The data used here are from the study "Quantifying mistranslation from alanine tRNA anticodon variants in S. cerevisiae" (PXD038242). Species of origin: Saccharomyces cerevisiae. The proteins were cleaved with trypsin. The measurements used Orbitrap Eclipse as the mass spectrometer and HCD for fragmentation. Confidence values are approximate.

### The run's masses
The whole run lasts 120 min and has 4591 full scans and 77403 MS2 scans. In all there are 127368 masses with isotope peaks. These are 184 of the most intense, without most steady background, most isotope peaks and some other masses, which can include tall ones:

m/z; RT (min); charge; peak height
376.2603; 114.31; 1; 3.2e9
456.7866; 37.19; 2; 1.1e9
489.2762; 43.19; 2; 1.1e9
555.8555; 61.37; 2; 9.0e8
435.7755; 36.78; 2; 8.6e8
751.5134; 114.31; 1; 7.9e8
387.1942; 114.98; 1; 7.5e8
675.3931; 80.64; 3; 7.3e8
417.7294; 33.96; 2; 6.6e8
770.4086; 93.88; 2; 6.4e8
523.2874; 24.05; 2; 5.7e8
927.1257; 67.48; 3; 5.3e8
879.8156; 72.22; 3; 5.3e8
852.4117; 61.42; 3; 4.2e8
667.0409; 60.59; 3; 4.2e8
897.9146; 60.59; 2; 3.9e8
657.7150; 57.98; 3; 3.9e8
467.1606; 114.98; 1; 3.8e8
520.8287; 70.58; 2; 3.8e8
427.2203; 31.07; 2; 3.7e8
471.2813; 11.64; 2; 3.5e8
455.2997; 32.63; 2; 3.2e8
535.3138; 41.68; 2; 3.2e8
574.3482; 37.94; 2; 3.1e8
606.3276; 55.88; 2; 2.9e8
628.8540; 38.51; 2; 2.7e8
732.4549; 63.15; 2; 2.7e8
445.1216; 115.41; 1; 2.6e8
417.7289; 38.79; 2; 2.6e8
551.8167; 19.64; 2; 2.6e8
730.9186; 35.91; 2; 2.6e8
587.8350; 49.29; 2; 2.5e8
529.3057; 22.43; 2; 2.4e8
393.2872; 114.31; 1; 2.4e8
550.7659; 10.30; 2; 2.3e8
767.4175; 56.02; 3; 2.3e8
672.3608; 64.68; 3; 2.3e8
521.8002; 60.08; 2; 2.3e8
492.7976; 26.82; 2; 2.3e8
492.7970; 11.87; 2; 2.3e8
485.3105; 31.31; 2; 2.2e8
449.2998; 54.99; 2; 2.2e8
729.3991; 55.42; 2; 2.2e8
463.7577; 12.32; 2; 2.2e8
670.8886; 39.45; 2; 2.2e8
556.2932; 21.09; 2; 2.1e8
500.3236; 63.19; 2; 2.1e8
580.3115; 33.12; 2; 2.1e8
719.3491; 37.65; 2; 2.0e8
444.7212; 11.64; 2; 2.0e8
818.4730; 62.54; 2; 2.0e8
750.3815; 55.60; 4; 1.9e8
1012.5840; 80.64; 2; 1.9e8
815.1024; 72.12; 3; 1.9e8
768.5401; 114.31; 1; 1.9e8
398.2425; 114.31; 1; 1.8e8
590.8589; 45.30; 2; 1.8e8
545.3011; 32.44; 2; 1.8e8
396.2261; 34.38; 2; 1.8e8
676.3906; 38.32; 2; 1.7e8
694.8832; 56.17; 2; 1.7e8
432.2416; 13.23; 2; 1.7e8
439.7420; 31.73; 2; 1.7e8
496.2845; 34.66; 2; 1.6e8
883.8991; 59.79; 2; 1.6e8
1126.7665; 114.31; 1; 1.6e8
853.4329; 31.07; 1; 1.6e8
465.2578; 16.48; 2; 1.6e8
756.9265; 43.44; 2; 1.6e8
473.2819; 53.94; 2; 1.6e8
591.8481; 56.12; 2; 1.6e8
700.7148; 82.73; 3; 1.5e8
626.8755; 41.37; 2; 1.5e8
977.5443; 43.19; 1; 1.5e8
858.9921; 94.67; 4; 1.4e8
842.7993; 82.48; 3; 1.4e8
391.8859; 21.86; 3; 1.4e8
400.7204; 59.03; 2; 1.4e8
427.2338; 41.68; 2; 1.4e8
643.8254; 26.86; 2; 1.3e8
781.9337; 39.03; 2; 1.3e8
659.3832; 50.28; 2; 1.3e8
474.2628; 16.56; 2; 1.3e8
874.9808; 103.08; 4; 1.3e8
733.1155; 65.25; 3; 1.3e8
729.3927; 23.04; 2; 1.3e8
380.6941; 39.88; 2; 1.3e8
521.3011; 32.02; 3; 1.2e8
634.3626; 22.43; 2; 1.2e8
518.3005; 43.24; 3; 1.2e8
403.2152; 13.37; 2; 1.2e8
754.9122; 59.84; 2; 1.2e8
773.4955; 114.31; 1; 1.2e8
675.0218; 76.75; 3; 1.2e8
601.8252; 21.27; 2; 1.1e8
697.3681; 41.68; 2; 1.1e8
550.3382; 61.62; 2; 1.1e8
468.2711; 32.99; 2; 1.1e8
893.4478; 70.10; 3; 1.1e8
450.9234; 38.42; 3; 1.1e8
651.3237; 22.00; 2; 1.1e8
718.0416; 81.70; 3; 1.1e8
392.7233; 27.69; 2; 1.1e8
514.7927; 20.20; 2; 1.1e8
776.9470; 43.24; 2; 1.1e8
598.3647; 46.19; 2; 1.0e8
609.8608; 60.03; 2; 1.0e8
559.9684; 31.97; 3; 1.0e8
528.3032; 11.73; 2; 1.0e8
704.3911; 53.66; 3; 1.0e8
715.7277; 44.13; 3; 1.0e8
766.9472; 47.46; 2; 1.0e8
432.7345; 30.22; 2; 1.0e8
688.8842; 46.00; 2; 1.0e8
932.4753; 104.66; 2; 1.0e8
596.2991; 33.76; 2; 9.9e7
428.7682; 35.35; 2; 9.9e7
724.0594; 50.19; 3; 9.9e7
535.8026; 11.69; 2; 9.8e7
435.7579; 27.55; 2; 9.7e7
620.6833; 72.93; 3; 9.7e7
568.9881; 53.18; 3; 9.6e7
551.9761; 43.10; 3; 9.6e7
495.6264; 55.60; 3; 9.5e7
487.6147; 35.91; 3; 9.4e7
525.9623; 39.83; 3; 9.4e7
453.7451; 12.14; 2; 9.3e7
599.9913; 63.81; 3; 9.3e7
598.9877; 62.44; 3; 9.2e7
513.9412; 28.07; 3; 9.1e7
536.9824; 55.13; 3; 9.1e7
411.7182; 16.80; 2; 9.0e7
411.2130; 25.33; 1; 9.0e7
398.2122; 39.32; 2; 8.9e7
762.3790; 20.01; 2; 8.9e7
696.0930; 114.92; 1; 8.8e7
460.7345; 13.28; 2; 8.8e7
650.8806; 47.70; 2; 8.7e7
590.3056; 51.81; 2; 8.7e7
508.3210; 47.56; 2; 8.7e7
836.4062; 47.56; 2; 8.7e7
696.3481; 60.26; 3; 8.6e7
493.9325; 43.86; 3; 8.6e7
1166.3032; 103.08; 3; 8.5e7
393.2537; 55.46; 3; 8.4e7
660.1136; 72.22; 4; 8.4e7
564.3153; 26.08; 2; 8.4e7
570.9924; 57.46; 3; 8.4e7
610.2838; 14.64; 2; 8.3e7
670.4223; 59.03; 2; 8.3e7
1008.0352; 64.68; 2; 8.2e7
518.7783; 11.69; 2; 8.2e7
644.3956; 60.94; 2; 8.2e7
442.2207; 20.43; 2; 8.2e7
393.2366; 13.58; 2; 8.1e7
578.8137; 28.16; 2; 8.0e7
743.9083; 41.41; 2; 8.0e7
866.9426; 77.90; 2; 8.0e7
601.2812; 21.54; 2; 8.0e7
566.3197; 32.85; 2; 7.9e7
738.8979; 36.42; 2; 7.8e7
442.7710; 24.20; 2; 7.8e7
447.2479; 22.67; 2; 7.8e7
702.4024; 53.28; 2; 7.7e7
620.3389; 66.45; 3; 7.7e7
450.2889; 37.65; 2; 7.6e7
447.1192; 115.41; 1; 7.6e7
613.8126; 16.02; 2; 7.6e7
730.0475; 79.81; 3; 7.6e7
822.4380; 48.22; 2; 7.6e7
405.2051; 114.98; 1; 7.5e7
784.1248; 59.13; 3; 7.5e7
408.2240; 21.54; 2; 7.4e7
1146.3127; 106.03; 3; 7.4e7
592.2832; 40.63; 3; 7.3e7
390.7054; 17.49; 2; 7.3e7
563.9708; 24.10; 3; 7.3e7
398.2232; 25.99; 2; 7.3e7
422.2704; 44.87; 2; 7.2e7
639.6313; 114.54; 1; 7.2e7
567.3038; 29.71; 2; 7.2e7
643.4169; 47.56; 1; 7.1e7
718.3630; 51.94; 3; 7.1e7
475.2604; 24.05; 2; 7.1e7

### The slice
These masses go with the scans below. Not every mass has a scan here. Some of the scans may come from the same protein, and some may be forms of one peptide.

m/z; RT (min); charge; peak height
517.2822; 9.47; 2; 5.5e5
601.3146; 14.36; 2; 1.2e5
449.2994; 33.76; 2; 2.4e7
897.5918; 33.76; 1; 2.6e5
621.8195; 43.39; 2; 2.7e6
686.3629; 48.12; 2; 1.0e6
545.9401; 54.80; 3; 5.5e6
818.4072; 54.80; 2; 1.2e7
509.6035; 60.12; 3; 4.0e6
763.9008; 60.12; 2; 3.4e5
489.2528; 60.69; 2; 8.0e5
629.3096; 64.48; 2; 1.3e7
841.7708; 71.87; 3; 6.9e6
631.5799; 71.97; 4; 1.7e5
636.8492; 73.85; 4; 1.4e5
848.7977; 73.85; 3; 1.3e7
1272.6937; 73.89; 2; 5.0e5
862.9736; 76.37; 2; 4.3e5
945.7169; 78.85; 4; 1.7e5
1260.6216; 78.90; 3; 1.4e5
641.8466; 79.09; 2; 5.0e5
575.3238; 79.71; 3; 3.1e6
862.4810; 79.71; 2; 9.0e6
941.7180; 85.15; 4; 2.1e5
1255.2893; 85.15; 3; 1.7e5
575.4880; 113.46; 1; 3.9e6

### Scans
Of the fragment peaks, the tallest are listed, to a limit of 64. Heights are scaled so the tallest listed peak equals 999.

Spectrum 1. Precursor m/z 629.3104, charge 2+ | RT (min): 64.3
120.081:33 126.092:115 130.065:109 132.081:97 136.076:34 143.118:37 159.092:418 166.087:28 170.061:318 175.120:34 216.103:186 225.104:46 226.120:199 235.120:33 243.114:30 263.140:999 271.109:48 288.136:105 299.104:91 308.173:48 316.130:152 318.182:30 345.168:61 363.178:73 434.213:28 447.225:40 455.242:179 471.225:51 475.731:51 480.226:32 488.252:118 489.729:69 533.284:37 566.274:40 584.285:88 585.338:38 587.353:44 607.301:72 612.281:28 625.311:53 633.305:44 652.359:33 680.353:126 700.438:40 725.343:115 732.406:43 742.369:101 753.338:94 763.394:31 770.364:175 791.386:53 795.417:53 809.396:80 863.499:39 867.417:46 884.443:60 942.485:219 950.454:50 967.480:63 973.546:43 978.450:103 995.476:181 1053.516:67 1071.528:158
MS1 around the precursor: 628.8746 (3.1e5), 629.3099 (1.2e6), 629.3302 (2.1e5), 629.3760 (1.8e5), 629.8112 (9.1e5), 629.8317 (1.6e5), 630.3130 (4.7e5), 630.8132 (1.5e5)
Call: WEFK[Acetyl]HPQPF - very high
Peaks accounted for:
166.087: y1
263.140: y2
488.252: y4
625.311: y5
795.417: y6
942.485: y7
1071.528: y8
316.130: b2
633.305: b4
770.364: b5
867.417: b6
434.213: b6(2+)
995.476: b7
471.225: y4-17
1053.516: y8-18
753.338: b5-17
978.450: b7-17
489.729: b7-17(2+)
288.136: a2
742.369: a5
967.480: a7
226.120: internal PQ
235.120: internal HP
308.173: internal K[Acetyl]H
318.182: internal FK[Acetyl]
363.178: internal HPQ
447.225: internal EFK[Acetyl]
455.242: internal FK[Acetyl]H
533.284: internal K[Acetyl]HPQ
584.285: internal EFK[Acetyl]H
120.081: imm. F
126.092: imm. K(ac)-17
143.118: imm. K(ac)
159.092: imm. W

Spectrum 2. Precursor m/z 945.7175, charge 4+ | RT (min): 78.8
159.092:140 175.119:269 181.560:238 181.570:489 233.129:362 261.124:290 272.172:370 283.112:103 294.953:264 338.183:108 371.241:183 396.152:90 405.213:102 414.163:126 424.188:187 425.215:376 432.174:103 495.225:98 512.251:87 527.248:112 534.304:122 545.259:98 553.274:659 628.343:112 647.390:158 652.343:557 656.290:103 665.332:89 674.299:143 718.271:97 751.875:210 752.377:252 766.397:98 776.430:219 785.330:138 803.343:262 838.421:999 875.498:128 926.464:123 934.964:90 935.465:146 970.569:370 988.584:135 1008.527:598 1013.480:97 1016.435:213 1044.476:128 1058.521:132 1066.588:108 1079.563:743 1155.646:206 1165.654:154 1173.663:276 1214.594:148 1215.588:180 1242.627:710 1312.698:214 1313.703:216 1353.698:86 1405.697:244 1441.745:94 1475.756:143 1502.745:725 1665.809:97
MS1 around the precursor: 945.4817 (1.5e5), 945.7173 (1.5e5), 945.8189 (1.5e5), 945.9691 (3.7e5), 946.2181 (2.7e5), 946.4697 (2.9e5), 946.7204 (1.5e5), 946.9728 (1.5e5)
Call: AGSSELEEPIAIRPTSETVM[Oxidation]YPYYAK[Acetyl]WVQSYR - very high
Peaks accounted for:
175.119: y1
338.183: y2
425.215: y3
553.274: y4
652.343: y5
838.421: y6
1008.527: y7
1079.563: y8
1242.627: y9
1405.697: y10
1502.745: y11
751.875: y11(2+)
1665.809: y12
432.174: b5
545.259: b6
674.299: b7
803.343: b8
1013.480: b10
1353.698: b13
934.964: b18(2+)
414.163: b5-18
527.248: b6-18
656.290: b7-18
785.330: b8-18
233.129: internal YP-28
261.124: internal YP
405.213: internal YAK[Acetyl]
424.188: internal YPY
495.225: internal PYYA
665.332: internal PYYAK[Acetyl]
159.092: imm. W
752.377: y11(2+) iso1
935.465: b18(2+) iso1

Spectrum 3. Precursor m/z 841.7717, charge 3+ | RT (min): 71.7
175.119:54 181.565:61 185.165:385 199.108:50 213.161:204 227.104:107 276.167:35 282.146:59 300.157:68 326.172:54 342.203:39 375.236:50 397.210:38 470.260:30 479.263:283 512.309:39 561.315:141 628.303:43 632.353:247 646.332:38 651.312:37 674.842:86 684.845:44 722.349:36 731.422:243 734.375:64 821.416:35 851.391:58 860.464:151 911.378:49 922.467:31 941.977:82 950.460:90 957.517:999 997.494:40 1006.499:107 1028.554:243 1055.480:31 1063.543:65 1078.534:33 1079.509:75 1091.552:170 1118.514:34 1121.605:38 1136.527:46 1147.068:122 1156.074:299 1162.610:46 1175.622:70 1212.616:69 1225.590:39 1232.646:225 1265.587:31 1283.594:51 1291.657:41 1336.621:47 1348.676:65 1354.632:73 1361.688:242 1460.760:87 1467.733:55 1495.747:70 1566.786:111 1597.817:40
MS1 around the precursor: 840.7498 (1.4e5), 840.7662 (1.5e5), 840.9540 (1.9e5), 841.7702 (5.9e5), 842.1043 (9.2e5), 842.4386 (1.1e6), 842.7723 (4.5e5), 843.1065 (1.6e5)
Call: VLEK[Acetyl]EK[Acetyl]DHVEGFAPEVAWVTR - high
Peaks accounted for:
175.119: y1
276.167: y2
375.236: y3
561.315: y4
632.353: y5
731.422: y6
860.464: y7
957.517: y8
479.263: y8(2+)
1028.554: y9
1175.622: y10
1232.646: y11
1361.688: y12
1460.760: y13
1597.817: y14
941.977: y16(2+)
1006.499: y17(2+)
1091.552: y18(2+)
1156.074: y19(2+)
1212.616: y20(2+)
213.161: b2
342.203: b3
512.309: b4
1063.543: b8
1162.610: b9
1291.657: b10
646.332: b10(2+)
1348.676: b11
674.842: b11(2+)
1495.747: b12
1566.786: b13
470.260: y8-18(2+)
997.494: y17-18(2+)
1147.068: y19-18(2+)
185.165: a2
199.108: internal PE-28
227.104: internal PE
282.146: internal EK[Acetyl]-18
300.157: internal EK[Acetyl]
326.172: internal PEV
397.210: internal APEV

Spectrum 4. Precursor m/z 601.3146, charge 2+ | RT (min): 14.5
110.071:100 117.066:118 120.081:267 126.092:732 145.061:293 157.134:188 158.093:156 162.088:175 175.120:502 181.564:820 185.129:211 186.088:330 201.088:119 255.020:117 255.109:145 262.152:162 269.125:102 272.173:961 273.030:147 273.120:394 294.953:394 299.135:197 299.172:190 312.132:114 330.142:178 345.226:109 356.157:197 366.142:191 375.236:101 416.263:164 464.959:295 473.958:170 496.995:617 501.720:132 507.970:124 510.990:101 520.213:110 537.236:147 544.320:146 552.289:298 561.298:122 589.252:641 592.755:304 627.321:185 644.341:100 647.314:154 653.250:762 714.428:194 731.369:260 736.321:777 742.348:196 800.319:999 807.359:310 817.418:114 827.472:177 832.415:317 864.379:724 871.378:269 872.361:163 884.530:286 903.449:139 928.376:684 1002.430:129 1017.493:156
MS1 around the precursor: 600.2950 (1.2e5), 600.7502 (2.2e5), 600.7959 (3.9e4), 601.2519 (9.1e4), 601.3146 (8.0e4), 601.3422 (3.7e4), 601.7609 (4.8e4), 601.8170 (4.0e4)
Call: IANATSSK[Acetyl]DPR - very high
Peaks accounted for:
175.120: y1
272.173: y2
644.341: y5
731.369: y6
832.415: y7
903.449: y8
1017.493: y9
185.129: b2
299.172: b3
158.093: y1-17
157.134: a2
126.092: imm. K(ac)-17

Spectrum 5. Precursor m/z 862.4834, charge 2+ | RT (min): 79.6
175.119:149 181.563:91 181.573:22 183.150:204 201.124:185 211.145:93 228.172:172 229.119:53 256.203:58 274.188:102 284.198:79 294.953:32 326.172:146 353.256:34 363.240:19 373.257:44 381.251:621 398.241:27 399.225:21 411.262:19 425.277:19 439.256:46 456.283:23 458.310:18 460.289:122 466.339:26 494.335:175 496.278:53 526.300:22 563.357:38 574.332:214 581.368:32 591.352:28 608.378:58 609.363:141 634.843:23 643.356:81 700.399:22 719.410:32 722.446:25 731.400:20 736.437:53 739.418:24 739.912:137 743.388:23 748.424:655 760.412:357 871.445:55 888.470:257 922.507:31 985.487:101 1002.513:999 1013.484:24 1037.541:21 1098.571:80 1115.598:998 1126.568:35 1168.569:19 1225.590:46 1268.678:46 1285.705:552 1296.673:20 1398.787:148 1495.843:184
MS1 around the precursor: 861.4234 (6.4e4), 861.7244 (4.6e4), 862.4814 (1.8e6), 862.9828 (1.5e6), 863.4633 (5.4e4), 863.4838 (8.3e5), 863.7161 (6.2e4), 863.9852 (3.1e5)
Call: DLPLK[Acetyl]LNQWNSVVR - very high
Peaks accounted for:
175.119: y1
274.188: y2
373.257: y3
460.289: y4
574.332: y5
760.412: y6
888.470: y7
1002.513: y8
1115.598: y9
1285.705: y10
643.356: y10(2+)
1398.787: y11
1495.843: y12
748.424: y12(2+)
229.119: b2
326.172: b3
439.256: b4
609.363: b5
722.446: b6
743.388: y6-17
871.445: y7-17
985.487: y8-17
1098.571: y9-17
1268.678: y10-17
634.843: y10-17(2+)
739.418: y12-18(2+)
739.912: y12-17(2+)
591.352: b5-18
201.124: a2
411.262: a4
581.368: a5
183.150: internal LP-28
211.145: internal LP
256.203: internal LK[Acetyl]-28
284.198: internal LK[Acetyl]
381.251: internal PLK[Acetyl]
398.241: internal K[Acetyl]LN
494.335: internal LPLK[Acetyl]
526.300: internal K[Acetyl]LNQ
608.378: internal PLK[Acetyl]LN
736.437: internal PLK[Acetyl]LNQ

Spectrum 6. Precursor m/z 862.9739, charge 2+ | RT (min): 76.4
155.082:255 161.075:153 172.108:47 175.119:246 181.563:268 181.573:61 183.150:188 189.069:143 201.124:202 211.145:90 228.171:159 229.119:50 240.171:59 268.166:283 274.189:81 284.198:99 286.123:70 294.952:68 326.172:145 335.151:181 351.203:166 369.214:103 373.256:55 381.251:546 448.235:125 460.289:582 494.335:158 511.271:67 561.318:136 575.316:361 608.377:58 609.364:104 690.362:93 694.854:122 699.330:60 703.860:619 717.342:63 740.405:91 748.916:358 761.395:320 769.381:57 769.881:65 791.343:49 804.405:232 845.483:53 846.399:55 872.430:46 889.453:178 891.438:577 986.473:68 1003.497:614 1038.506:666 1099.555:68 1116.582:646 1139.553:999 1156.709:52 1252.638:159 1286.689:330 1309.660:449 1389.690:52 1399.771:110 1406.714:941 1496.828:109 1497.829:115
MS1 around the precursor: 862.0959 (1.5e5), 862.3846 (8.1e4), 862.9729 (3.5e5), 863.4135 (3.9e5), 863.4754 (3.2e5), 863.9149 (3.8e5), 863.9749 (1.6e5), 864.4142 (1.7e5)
Relative to scan 5, the neutral mass is about 0.98 Da heavier. The peaks in common include that scan's b2, b3, y1, y2, y3 and y4. Moved by the same mass, divided by the ion's charge: scan 5's y10 to 1286.689, y11 to 1399.771, y12 to 1496.828, y12(2+) to 748.916.
Call: DLPLK[Carbamyl]LNQWNSVVR - moderate
Peaks accounted for:
175.119: y1
274.189: y2
373.256: y3
460.289: y4
1286.689: y10
1399.771: y11
1496.828: y12
748.916: y12(2+)
229.119: b2
326.172: b3
740.405: y12-17(2+)
201.124: a2
1497.829: y12 iso1

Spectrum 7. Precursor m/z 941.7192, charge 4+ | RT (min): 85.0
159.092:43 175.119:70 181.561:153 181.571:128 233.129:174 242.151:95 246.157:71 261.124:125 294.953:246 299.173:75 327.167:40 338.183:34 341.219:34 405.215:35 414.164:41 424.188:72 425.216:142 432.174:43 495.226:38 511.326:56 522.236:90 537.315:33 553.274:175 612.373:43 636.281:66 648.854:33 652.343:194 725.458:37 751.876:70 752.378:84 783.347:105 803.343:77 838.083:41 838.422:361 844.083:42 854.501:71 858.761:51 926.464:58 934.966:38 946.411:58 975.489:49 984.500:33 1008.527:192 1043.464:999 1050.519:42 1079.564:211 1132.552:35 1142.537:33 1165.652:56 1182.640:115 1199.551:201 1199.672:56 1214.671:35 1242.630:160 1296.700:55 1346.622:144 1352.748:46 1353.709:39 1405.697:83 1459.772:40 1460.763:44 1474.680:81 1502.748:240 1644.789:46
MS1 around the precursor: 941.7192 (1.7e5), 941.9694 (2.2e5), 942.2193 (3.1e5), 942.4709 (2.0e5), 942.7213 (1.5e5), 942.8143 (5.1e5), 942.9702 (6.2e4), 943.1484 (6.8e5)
Relative to scan 2, this peptide measures about 15.99 Da lighter. The peaks in common include scan 2's y5, y6, y7, y8, y9, y10, y11 and y11(2+).
Call: AGSSELEEPIAIRPTSETVMYPYYAK[Acetyl]WVQSYR - very high
Peaks accounted for:
175.119: y1
338.183: y2
425.216: y3
553.274: y4
652.343: y5
838.422: y6
1008.527: y7
1079.564: y8
1242.630: y9
1405.697: y10
1502.748: y11
751.876: y11(2+)
432.174: b5
803.343: b8
1353.709: b13
934.966: b18(2+)
984.500: b19(2+)
414.164: b5-18
975.489: b19-18(2+)
405.215: internal YAK[Acetyl]
424.188: internal YPY
495.226: internal TVMY
159.092: imm. W
752.378: y11(2+) iso1

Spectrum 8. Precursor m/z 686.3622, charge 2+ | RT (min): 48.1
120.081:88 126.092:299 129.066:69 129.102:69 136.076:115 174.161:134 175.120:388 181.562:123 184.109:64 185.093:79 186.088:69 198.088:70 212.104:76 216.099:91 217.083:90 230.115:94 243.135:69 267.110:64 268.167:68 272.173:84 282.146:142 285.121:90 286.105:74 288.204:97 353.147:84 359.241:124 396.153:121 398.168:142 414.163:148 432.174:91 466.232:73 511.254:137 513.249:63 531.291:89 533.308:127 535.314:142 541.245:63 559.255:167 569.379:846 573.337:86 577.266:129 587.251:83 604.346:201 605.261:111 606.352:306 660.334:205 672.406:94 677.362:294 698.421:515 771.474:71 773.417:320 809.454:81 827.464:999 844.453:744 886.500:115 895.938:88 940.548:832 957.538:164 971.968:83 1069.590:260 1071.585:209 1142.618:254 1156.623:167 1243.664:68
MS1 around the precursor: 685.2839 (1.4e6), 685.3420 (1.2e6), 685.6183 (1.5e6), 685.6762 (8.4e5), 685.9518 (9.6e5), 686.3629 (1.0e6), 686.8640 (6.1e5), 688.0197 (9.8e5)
Call: AGSSELEEPIAIR - very high
Peaks accounted for:
175.120: y1
288.204: y2
359.241: y3
569.379: y5
698.421: y6
827.464: y7
940.548: y8
1069.590: y9
1156.623: y10
1243.664: y11
129.066: b2
216.099: b3
432.174: b5
809.454: y7-18
198.088: b3-18
285.121: b4-18
414.163: b5-18
677.362: precursor-18(2+)
217.083: internal SE
243.135: internal EL

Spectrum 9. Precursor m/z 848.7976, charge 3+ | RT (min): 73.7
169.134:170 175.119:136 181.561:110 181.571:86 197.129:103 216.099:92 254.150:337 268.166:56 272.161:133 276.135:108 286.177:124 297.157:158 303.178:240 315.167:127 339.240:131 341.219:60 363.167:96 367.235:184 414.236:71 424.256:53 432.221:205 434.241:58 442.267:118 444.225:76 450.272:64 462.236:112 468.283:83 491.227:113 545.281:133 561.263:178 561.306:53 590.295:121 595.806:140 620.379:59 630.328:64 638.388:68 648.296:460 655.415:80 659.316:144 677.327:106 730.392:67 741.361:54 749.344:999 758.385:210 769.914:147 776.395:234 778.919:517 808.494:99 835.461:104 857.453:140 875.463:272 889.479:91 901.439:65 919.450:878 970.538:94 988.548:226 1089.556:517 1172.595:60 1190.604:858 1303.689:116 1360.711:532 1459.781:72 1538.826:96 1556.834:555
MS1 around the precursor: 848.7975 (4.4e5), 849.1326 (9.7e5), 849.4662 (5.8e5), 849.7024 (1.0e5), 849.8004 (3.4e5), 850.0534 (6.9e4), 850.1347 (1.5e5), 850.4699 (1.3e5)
Call: VSQFQSVVIPVGITK[Acetyl]K[Acetyl]TSEEQR - high
Peaks accounted for:
175.119: y1
303.178: y2
432.221: y3
561.263: y4
648.296: y5
749.344: y6
919.450: y7
1089.556: y8
545.281: y8(2+)
1190.604: y9
595.806: y9(2+)
1303.689: y10
1360.711: y11
1459.781: y12
730.392: y12(2+)
1556.834: y13
778.919: y13(2+)
835.461: y14(2+)
315.167: b3
462.236: b4
590.295: b5
677.327: b6
776.395: b7
875.463: b8
988.548: b9
901.439: y7-18
1172.595: y9-18
1538.826: y13-18
769.914: y13-18(2+)
297.157: b3-18
444.225: b4-18
659.316: b6-18
758.385: b7-18
857.453: b8-18
970.538: b9-18
434.241: a4
169.134: internal PV-28
197.129: internal PV
216.099: internal SQ
254.150: internal PVG
268.166: internal SVV-18
272.161: internal TK[Acetyl]
276.135: internal QF
286.177: internal SVV
341.219: internal K[Acetyl]K[Acetyl]
363.167: internal SQF
367.235: internal IPVG
414.236: internal QSVV
424.256: internal TK[Acetyl]K[Acetyl]-18
442.267: internal TK[Acetyl]K[Acetyl]
468.283: internal PVGIT
491.227: internal SQFQ
638.388: internal PVGITK[Acetyl]

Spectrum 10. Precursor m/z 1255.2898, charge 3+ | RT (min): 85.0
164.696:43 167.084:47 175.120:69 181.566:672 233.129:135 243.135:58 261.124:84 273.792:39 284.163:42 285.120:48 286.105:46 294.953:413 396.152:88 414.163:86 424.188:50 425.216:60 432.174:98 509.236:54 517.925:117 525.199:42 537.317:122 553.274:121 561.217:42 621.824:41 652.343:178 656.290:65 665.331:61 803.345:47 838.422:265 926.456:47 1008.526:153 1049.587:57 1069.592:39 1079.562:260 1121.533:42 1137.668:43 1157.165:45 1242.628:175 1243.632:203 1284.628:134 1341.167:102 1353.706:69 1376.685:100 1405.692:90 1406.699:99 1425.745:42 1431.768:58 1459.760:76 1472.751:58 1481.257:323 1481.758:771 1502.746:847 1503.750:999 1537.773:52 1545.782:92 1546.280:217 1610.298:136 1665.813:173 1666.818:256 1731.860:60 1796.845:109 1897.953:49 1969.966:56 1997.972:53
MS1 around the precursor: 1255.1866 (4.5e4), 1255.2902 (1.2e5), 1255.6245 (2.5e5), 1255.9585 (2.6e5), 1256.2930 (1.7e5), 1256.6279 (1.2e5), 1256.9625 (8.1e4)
Same neutral mass as scan 7, in a different charge state and at about the same time. Recurring here: scan 7's y4, y5, y6, y7, y8, y9, y10 and y11.
Call: AGSSELEEPIAIRPTSETVMYPYYAK[Acetyl]WVQSYR - very high
Peaks accounted for:
175.120: y1
425.216: y3
553.274: y4
652.343: y5
838.422: y6
1008.526: y7
1079.562: y8
1242.628: y9
621.824: y9(2+)
1405.692: y10
1502.746: y11
1665.813: y12
1796.845: y13
1481.257: y24(2+)
1545.782: y25(2+)
1610.298: y26(2+)
432.174: b5
803.345: b8
1353.706: b13
1472.751: y24-17(2+)
285.120: b4-18
414.163: b5-18
656.290: b7-18
926.456: b18-17(2+)
233.129: internal YP-28
243.135: internal EL
261.124: internal YP
424.188: internal YPY
665.331: internal PYYAK[Acetyl]
1243.632: y9 iso1
1406.699: y10 iso1
1481.758: y24(2+) iso1
1503.750: y11 iso1
1546.280: y25(2+) iso1
1666.818: y12 iso1

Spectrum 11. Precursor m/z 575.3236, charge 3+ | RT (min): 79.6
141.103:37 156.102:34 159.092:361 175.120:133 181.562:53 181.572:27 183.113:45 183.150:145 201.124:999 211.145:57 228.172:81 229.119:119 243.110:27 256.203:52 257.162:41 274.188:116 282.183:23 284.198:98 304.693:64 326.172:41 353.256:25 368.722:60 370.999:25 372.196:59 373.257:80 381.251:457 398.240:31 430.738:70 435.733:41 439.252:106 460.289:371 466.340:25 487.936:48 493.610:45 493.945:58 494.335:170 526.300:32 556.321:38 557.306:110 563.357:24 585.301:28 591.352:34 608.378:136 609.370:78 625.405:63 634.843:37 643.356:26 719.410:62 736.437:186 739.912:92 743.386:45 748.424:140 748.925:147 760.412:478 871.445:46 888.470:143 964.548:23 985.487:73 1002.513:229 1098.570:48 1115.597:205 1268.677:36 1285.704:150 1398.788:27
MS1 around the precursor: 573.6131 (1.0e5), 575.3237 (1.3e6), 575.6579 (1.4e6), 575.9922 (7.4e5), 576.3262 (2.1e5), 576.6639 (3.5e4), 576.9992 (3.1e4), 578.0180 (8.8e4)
Same neutral mass as scan 5, at another charge and at about the same time. Shared peaks include that scan's y6, y7, y8, y9, y10, y10(2+), y11 and y12(2+).
Call: DLPLK[Acetyl]LNQWNSVVR - very high
Peaks accounted for:
175.120: y1
274.188: y2
373.257: y3
460.289: y4
760.412: y6
888.470: y7
1002.513: y8
1115.597: y9
1285.704: y10
643.356: y10(2+)
1398.788: y11
748.424: y12(2+)
229.119: b2
326.172: b3
439.252: b4
964.548: b8
257.162: y2-17
556.321: y5-18
557.306: y5-17
743.386: y6-17
372.196: y6-17(2+)
871.445: y7-17
435.733: y7-18(2+)
985.487: y8-17
1098.570: y9-17
1268.677: y10-17
634.843: y10-17(2+)
739.912: y12-17(2+)
591.352: b5-18
201.124: a2
183.150: internal LP-28
211.145: internal LP
243.110: internal NQ
256.203: internal LK[Acetyl]-28
284.198: internal LK[Acetyl]
381.251: internal PLK[Acetyl]
398.240: internal K[Acetyl]LN
494.335: internal LPLK[Acetyl]
526.300: internal K[Acetyl]LNQ
608.378: internal PLK[Acetyl]LN
736.437: internal PLK[Acetyl]LNQ
159.092: imm. W
748.925: y12(2+) iso1

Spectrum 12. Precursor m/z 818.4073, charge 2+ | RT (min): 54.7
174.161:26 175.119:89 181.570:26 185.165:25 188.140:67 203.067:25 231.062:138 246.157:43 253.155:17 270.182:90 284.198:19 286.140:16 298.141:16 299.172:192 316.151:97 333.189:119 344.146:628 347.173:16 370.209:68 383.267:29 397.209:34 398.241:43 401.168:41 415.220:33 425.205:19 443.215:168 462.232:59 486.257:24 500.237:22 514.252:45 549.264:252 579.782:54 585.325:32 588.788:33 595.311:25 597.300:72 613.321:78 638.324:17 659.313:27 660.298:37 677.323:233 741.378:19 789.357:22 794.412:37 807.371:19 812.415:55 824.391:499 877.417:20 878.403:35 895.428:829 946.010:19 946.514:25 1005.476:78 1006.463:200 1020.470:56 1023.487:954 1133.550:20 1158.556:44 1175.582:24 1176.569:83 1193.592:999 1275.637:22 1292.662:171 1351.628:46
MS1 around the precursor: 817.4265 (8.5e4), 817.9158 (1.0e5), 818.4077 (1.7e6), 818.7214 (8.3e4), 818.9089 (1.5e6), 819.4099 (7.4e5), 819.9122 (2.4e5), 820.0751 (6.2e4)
Call: DDLVK[Acetyl]QAFQSESAR - very high
Peaks accounted for:
175.119: y1
246.157: y2
333.189: y3
462.232: y4
549.264: y5
677.323: y6
824.391: y7
895.428: y8
1023.487: y9
1193.592: y10
597.300: y10(2+)
1292.662: y11
231.062: b2
344.146: b3
443.215: b4
613.321: b5
741.378: b6
812.415: b7
659.313: y6-18
660.298: y6-17
807.371: y7-17
877.417: y8-18
878.403: y8-17
1005.476: y9-18
1006.463: y9-17
1175.582: y10-18
1176.569: y10-17
588.788: y10-17(2+)
1275.637: y11-17
638.324: y11-17(2+)
425.205: b4-18
595.311: b5-18
794.412: b7-18
203.067: a2
316.151: a3
415.220: a4
585.325: a5
270.182: internal VK[Acetyl]
299.172: internal K[Acetyl]Q
347.173: internal QAF
370.209: internal K[Acetyl]QA
383.267: internal LVK[Acetyl]
398.241: internal VK[Acetyl]Q

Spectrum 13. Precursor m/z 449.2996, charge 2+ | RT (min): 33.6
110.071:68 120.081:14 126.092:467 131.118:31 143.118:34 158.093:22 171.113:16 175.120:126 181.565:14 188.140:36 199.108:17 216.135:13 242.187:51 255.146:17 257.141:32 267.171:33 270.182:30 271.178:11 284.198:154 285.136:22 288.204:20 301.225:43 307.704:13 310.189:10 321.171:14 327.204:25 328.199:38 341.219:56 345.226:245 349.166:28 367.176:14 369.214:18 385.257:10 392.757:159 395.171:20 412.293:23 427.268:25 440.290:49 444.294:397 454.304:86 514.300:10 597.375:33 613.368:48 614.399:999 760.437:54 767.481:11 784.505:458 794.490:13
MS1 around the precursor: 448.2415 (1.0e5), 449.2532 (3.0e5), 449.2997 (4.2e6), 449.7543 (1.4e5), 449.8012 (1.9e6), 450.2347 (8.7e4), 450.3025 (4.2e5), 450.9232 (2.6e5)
Call: LK[Acetyl]K[Acetyl]VGIR - high
Peaks accounted for:
175.120: y1
288.204: y2
345.226: y3
444.294: y4
614.399: y5
307.704: y5(2+)
784.505: y6
392.757: y6(2+)
284.198: b2
454.304: b3
158.093: y1-17
271.178: y2-17
328.199: y3-17
427.268: y4-17
597.375: y5-17
767.481: y6-17
267.171: b2-17
440.290: precursor-18(2+)
171.113: internal GI
242.187: internal K[Acetyl]V-28
270.182: internal K[Acetyl]V
327.204: internal K[Acetyl]VG
341.219: internal K[Acetyl]K[Acetyl]
126.092: imm. K(ac)-17
143.118: imm. K(ac)

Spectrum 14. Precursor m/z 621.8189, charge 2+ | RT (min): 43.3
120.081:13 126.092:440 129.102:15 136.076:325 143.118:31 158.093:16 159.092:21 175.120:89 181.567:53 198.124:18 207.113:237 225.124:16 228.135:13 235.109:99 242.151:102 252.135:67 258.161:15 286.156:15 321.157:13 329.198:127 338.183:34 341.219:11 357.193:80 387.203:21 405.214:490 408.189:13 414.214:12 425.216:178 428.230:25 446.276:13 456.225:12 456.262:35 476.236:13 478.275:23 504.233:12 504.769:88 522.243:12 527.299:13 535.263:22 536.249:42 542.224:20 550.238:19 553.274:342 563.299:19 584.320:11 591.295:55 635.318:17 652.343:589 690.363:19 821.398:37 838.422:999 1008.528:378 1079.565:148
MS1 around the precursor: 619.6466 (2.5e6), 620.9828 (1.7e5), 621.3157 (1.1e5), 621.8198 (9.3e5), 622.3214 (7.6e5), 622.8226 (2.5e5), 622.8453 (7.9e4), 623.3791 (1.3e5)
Compared with scan 10, the neutral mass is about 2521.22 Da lighter. Recurring here: scan 10's y1, y3, y4, y5, y6, y7 and y8.
Call: YAK[Acetyl]WVQSYR - very high
Peaks accounted for:
175.120: y1
338.183: y2
425.216: y3
553.274: y4
652.343: y5
838.422: y6
1008.528: y7
504.769: y7(2+)
1079.565: y8
235.109: b2
405.214: b3
591.295: b4
690.363: b5
158.093: y1-17
321.157: y2-17
408.189: y3-17
535.263: y4-18
536.249: y4-17
635.318: y5-17
821.398: y6-17
387.203: b3-18
207.113: a2
563.299: a4
228.135: internal VQ
242.151: internal AK[Acetyl]
258.161: internal WV-28
286.156: internal WV
329.198: internal K[Acetyl]W-28
357.193: internal K[Acetyl]W
414.214: internal WVQ
428.230: internal AK[Acetyl]W
456.262: internal K[Acetyl]WV
527.299: internal AK[Acetyl]WV
584.320: internal K[Acetyl]WVQ
126.092: imm. K(ac)-17
136.076: imm. Y
143.118: imm. K(ac)
159.092: imm. W

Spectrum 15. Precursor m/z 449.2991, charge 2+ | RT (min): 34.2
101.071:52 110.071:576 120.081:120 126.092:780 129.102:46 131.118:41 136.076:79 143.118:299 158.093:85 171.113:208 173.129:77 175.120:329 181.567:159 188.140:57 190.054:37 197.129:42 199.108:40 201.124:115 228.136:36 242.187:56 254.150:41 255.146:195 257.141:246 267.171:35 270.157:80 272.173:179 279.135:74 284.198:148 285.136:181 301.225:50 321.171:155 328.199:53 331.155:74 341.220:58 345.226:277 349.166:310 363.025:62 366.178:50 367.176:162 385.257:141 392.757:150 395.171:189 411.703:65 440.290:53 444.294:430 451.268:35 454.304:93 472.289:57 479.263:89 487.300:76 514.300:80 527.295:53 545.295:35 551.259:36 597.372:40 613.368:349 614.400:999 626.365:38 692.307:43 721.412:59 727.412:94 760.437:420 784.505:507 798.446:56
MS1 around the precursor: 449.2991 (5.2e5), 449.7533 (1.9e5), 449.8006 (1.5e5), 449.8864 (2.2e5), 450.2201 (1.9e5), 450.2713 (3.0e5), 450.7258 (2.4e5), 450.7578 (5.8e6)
The same precursor as scan 13. The peaks in common include scan 13's b2, b3, y1, y3, y4, y5, y6 and y6(2+).
Call: LK[Acetyl]K[Acetyl]VGIR - high
Peaks accounted for:
175.120: y1
345.226: y3
444.294: y4
614.400: y5
784.505: y6
392.757: y6(2+)
284.198: b2
454.304: b3
158.093: y1-17
328.199: y3-17
597.372: y5-17
267.171: b2-17
440.290: precursor-18(2+)
126.092: imm. K(ac)-17
143.118: imm. K(ac)

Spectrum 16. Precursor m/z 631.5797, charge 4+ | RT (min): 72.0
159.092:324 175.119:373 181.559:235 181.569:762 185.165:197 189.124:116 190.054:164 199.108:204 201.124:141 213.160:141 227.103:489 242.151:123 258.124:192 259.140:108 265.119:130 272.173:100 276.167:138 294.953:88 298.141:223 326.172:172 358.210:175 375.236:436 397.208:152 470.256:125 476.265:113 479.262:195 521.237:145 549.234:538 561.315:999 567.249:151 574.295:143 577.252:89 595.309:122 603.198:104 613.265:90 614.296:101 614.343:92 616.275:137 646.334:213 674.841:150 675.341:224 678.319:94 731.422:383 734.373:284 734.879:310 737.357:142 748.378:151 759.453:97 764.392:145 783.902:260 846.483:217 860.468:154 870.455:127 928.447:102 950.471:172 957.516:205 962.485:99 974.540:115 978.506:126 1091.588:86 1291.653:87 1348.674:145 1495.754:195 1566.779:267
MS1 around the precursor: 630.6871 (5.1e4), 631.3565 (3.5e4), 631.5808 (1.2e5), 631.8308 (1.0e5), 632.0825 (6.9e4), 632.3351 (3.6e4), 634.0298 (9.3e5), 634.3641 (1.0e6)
Same neutral mass and time as scan 3, whose b13, y2, y3, y4, y6, y7, y8 and y8(2+) are here too. So it is probably the same peptide, although on its own this scan gives no match.
Call: no peptide assigned

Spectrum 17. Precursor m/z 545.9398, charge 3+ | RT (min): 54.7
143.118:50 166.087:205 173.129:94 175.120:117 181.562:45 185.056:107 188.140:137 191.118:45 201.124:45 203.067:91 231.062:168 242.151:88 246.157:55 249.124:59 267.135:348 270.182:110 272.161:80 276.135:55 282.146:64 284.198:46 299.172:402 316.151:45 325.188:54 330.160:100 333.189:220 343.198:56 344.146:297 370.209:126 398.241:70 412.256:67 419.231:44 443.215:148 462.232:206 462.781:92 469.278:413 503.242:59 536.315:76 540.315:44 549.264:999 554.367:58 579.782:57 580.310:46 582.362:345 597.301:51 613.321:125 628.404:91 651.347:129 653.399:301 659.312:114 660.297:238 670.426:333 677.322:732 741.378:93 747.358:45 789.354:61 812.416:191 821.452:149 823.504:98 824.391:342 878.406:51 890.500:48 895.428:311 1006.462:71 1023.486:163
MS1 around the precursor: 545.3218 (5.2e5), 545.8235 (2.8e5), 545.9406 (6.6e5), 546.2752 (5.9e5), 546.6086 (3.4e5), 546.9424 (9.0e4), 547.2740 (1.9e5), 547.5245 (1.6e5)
The same neutral mass as scan 12, at another charge and at about the same time. Shared peaks include that scan's y3, y4, y5, y6, y7, y8, y9 and y10(2+).
Call: DDLVK[Acetyl]QAFQSESAR - very high
Peaks accounted for:
175.120: y1
246.157: y2
333.189: y3
462.232: y4
549.264: y5
677.322: y6
824.391: y7
895.428: y8
1023.486: y9
597.301: y10(2+)
231.062: b2
344.146: b3
443.215: b4
613.321: b5
741.378: b6
812.416: b7
659.312: y6-18
660.297: y6-17
330.160: y6-18(2+)
878.406: y8-17
1006.462: y9-17
503.242: y9-18(2+)
203.067: a2
316.151: a3
270.182: internal VK[Acetyl]
276.135: internal FQ
299.172: internal K[Acetyl]Q
370.209: internal K[Acetyl]QA
398.241: internal VK[Acetyl]Q
469.278: internal VK[Acetyl]QA
143.118: imm. K(ac)

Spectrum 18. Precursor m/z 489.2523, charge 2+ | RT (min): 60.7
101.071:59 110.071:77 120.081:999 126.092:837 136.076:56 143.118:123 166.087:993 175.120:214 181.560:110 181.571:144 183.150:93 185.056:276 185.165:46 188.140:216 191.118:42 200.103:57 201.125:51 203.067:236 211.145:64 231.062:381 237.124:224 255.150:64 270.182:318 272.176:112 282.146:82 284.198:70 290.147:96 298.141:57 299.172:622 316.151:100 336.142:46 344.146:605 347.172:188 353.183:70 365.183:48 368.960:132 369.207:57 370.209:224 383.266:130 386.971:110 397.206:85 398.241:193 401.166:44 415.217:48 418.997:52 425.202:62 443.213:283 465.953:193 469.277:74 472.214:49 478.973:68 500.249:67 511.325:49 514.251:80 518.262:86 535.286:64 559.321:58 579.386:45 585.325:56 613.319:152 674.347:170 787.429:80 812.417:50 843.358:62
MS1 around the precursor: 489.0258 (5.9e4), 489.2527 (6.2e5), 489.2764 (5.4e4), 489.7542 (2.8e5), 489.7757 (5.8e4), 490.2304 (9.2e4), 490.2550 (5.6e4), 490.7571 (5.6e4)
Against scan 17, the neutral mass is about 658.31 Da lighter. The peaks in common include that scan's b2, b3, b4, b5 and b7. Moved by the same mass: that scan's y7 to 166.087 (y1 here), y8 to 237.124 (y2 here), y9 to 365.183 (y3 here).
Call: DDLVK[Acetyl]QAF - very high
Peaks accounted for:
166.087: y1
237.124: y2
365.183: y3
535.286: y4
231.062: b2
344.146: b3
443.213: b4
613.319: b5
812.417: b7
347.172: y3-18
518.262: y4-17
425.202: b4-18
203.067: a2
316.151: a3
415.217: a4
585.325: a5
200.103: internal QA
270.182: internal VK[Acetyl]
299.172: internal K[Acetyl]Q
370.209: internal K[Acetyl]QA
383.266: internal LVK[Acetyl]
398.241: internal VK[Acetyl]Q
469.277: internal VK[Acetyl]QA
511.325: internal LVK[Acetyl]Q
101.071: imm. Q
120.081: imm. F
126.092: imm. K(ac)-17
143.118: imm. K(ac)

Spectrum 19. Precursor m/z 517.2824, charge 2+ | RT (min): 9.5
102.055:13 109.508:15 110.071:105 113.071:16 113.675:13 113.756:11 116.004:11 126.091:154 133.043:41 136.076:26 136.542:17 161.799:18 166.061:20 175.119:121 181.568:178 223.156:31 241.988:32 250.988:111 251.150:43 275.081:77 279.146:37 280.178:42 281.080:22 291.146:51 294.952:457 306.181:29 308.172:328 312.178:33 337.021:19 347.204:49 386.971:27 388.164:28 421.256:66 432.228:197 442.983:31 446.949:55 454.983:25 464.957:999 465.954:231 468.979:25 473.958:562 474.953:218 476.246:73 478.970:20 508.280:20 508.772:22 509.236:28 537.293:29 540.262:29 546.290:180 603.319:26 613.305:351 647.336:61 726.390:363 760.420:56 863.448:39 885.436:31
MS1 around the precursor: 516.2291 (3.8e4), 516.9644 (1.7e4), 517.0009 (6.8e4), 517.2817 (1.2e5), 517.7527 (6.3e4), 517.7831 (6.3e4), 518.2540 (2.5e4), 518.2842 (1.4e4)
Call: K[Acetyl]HIHETAR - very high
Peaks accounted for:
175.119: y1
347.204: y3
476.246: y4
613.305: y5
726.390: y6
863.448: y7
432.228: y7(2+)
308.172: b2
421.256: b3
291.146: b2-17
280.178: a2
508.280: precursor-18(2+)
508.772: precursor-17(2+)
102.055: imm. E
110.071: imm. H
126.091: imm. K(ac)-17

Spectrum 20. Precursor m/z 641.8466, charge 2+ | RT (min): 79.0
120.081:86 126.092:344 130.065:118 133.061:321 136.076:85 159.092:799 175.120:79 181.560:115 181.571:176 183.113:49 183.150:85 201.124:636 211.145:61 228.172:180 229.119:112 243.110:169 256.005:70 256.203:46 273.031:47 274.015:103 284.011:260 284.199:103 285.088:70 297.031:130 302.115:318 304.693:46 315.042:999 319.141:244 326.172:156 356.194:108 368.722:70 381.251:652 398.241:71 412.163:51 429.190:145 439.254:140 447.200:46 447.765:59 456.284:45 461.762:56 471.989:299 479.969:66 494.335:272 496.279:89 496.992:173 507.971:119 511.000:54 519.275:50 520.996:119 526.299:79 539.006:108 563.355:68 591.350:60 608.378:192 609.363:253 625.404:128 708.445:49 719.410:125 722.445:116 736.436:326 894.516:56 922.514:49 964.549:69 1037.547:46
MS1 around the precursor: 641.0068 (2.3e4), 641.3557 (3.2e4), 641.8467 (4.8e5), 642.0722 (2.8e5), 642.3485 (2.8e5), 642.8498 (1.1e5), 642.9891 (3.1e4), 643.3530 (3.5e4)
Compared with scan 11, the neutral mass is about 441.27 Da lighter. Recurring here: that scan's b2, b3, b4 and b8. Shifted by that mass: scan 11's y6 to 319.141 (y2 here), y7 to 447.200 (y3 here).
Call: DLPLK[Acetyl]LNQWN - very high
Peaks accounted for:
133.061: y1
319.141: y2
447.200: y3
229.119: b2
326.172: b3
439.254: b4
609.363: b5
722.445: b6
964.549: b8
302.115: y2-17
429.190: y3-18
1037.547: y8-17
519.275: y8-17(2+)
591.350: b5-18
201.124: a2
356.194: internal LNQ
381.251: internal PLK[Acetyl]
398.241: internal K[Acetyl]LN
494.335: internal LPLK[Acetyl]
526.299: internal K[Acetyl]LNQ
608.378: internal PLK[Acetyl]LN
736.436: internal PLK[Acetyl]LNQ
126.092: imm. K(ac)-17
159.092: imm. W

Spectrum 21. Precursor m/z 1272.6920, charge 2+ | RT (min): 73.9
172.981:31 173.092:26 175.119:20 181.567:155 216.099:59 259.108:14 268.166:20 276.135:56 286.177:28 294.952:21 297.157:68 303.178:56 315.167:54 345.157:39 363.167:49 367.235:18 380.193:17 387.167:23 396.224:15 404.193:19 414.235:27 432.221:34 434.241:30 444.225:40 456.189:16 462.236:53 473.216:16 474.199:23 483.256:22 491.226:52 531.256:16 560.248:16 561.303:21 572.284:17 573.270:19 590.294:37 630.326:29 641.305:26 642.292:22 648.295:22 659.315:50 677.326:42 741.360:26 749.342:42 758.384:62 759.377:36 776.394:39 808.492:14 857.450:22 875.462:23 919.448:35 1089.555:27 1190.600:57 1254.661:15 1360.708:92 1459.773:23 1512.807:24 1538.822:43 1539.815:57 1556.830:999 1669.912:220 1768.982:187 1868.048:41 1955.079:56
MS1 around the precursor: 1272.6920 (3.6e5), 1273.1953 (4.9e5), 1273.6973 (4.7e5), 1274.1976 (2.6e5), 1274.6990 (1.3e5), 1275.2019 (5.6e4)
The same neutral mass as scan 9, at another charge and at about the same time. The peaks in common include scan 9's y5, y6, y7, y8, y9, y11, y12 and y13.
Call: VSQFQSVVIPVGITK[Acetyl]K[Acetyl]TSEEQR - high
Peaks accounted for:
175.119: y1
303.178: y2
432.221: y3
648.295: y5
749.342: y6
919.448: y7
1089.555: y8
1190.600: y9
1360.708: y11
1459.773: y12
1556.830: y13
1669.912: y14
1768.982: y15
1868.048: y16
1955.079: y17
315.167: b3
462.236: b4
590.294: b5
677.326: b6
776.394: b7
875.462: b8
1538.822: y13-18
1539.815: y13-17
297.157: b3-18
444.225: b4-18
572.284: b5-18
573.270: b5-17
659.315: b6-18
758.384: b7-18
857.450: b8-18
434.241: a4
216.099: internal SQ
268.166: internal SVV-18
276.135: internal QF
286.177: internal SVV
345.157: internal SQF-18
363.167: internal SQF
367.235: internal IPVG
404.193: internal QFQ
414.235: internal QSVV
491.226: internal SQFQ

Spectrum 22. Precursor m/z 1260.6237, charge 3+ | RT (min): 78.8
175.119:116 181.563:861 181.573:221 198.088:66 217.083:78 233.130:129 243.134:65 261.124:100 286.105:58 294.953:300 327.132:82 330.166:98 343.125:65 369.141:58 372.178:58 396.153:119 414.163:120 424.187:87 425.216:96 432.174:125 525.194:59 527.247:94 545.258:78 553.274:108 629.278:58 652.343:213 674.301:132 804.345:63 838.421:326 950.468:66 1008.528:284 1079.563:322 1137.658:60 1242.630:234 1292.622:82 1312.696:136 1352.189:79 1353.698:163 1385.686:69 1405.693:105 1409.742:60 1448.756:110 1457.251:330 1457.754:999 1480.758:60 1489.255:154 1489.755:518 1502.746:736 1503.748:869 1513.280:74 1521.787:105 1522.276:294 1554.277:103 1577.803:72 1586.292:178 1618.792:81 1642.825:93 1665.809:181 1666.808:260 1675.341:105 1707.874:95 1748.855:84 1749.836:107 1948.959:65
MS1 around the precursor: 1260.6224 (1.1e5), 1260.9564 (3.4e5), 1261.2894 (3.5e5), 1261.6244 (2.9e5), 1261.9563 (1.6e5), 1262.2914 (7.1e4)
Same neutral mass as scan 2, at another charge and at about the same time. Shared peaks include that scan's y5, y6, y7, y8, y9, y10, y11 and y12.
Call: AGSSELEEPIAIRPTSETVM[Oxidation]YPYYAK[Acetyl]WVQSYR - very high
Peaks accounted for:
175.119: y1
425.216: y3
553.274: y4
652.343: y5
838.421: y6
1008.528: y7
1079.563: y8
1242.630: y9
1405.693: y10
1502.746: y11
1665.809: y12
1489.255: y24(2+)
432.174: b5
545.258: b6
674.301: b7
1353.698: b13
1748.855: y13-64
1948.959: y15-64
1457.251: y24-64(2+)
198.088: b3-18
414.163: b5-18
527.247: b6-18
330.166: internal SEL
372.178: internal ELE
424.187: internal YPY
1457.754: y24-64(2+) iso1
1489.755: y24(2+) iso1
1503.748: y11 iso1
1666.808: y12 iso1

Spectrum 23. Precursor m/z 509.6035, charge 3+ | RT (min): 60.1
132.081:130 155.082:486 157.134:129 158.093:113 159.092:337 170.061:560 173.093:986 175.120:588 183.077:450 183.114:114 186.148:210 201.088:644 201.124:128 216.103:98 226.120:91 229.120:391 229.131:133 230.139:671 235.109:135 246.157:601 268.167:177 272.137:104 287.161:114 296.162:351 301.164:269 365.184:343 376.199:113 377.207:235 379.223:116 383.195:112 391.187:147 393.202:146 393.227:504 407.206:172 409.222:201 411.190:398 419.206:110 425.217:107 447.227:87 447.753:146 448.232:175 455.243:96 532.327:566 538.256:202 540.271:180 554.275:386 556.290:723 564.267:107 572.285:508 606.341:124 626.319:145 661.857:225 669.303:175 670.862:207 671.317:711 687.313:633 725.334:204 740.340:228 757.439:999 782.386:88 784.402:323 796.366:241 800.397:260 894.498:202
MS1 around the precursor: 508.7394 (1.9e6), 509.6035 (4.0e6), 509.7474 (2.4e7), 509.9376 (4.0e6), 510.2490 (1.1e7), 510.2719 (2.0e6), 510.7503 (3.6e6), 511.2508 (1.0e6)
Against scan 1, the neutral mass is about 269.18 Da heavier. Shifted by that mass: scan 1's y2 to 532.327 (y4 here), y4 to 757.439 (y6 here), y5 to 894.498 (y7 here).
Call: WEFK[Acetyl]HPQPFLR - very high
Peaks accounted for:
175.120: y1
532.327: y4
757.439: y6
379.223: y6(2+)
894.498: y7
447.753: y7(2+)
606.341: y9(2+)
670.862: y10(2+)
158.093: y1-17
661.857: y10-18(2+)
538.256: b8-17(2+)
447.227: internal EFK[Acetyl]
455.243: internal FK[Acetyl]H
159.092: imm. W

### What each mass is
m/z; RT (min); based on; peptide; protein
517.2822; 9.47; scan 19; K[Acetyl]HIHETAR; YHR020W
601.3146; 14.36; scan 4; IANATSSK[Acetyl]DPR; YHR020W
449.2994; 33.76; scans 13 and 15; LK[Acetyl]K[Acetyl]VGIR; YHR020W
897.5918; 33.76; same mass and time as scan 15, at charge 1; LK[Acetyl]K[Acetyl]VGIR; YHR020W
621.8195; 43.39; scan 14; YAK[Acetyl]WVQSYR; YHR020W
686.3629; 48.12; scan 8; AGSSELEEPIAIR; YHR020W
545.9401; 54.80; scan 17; DDLVK[Acetyl]QAFQSESAR; YHR020W
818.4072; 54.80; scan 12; DDLVK[Acetyl]QAFQSESAR; YHR020W
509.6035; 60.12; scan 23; WEFK[Acetyl]HPQPFLR; YHR020W
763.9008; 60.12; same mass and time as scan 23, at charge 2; WEFK[Acetyl]HPQPFLR; YHR020W
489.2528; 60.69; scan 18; DDLVK[Acetyl]QAF; YHR020W
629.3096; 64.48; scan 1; WEFK[Acetyl]HPQPF; YHR020W
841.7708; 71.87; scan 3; VLEK[Acetyl]EK[Acetyl]DHVEGFAPEVAWVTR; YHR020W
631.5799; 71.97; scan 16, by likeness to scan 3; VLEK[Acetyl]EK[Acetyl]DHVEGFAPEVAWVTR; YHR020W
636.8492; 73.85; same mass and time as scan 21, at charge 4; VSQFQSVVIPVGITK[Acetyl]K[Acetyl]TSEEQR; YHR020W
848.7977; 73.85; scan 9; VSQFQSVVIPVGITK[Acetyl]K[Acetyl]TSEEQR; YHR020W
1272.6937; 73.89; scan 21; VSQFQSVVIPVGITK[Acetyl]K[Acetyl]TSEEQR; YHR020W
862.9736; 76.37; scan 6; DLPLK[Carbamyl]LNQWNSVVR (uncertain); YHR020W, if the peptide is right
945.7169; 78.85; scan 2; AGSSELEEPIAIRPTSETVM[Oxidation]YPYYAK[Acetyl]WVQSYR; YHR020W
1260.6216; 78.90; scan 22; AGSSELEEPIAIRPTSETVM[Oxidation]YPYYAK[Acetyl]WVQSYR; YHR020W
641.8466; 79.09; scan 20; DLPLK[Acetyl]LNQWN; YHR020W
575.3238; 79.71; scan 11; DLPLK[Acetyl]LNQWNSVVR; YHR020W
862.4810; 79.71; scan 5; DLPLK[Acetyl]LNQWNSVVR; YHR020W
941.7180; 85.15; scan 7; AGSSELEEPIAIRPTSETVMYPYYAK[Acetyl]WVQSYR; YHR020W
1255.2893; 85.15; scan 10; AGSSELEEPIAIRPTSETVMYPYYAK[Acetyl]WVQSYR; YHR020W
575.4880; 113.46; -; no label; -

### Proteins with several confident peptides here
- Scans 1, 2, 3, 4, 5, 7, 8, 9, 10, 11, 12, 13, 14, 15, 17, 18, 19, 20, 21, 22 and 23: 14 peptides of Putative proline--tRNA ligase YHR020W (YHR020W, P38708). These scans cover residues 57-67, 71-84, 257-334, 471-500 and 506-512 of its 688 residues. Scan 6 may belong here too.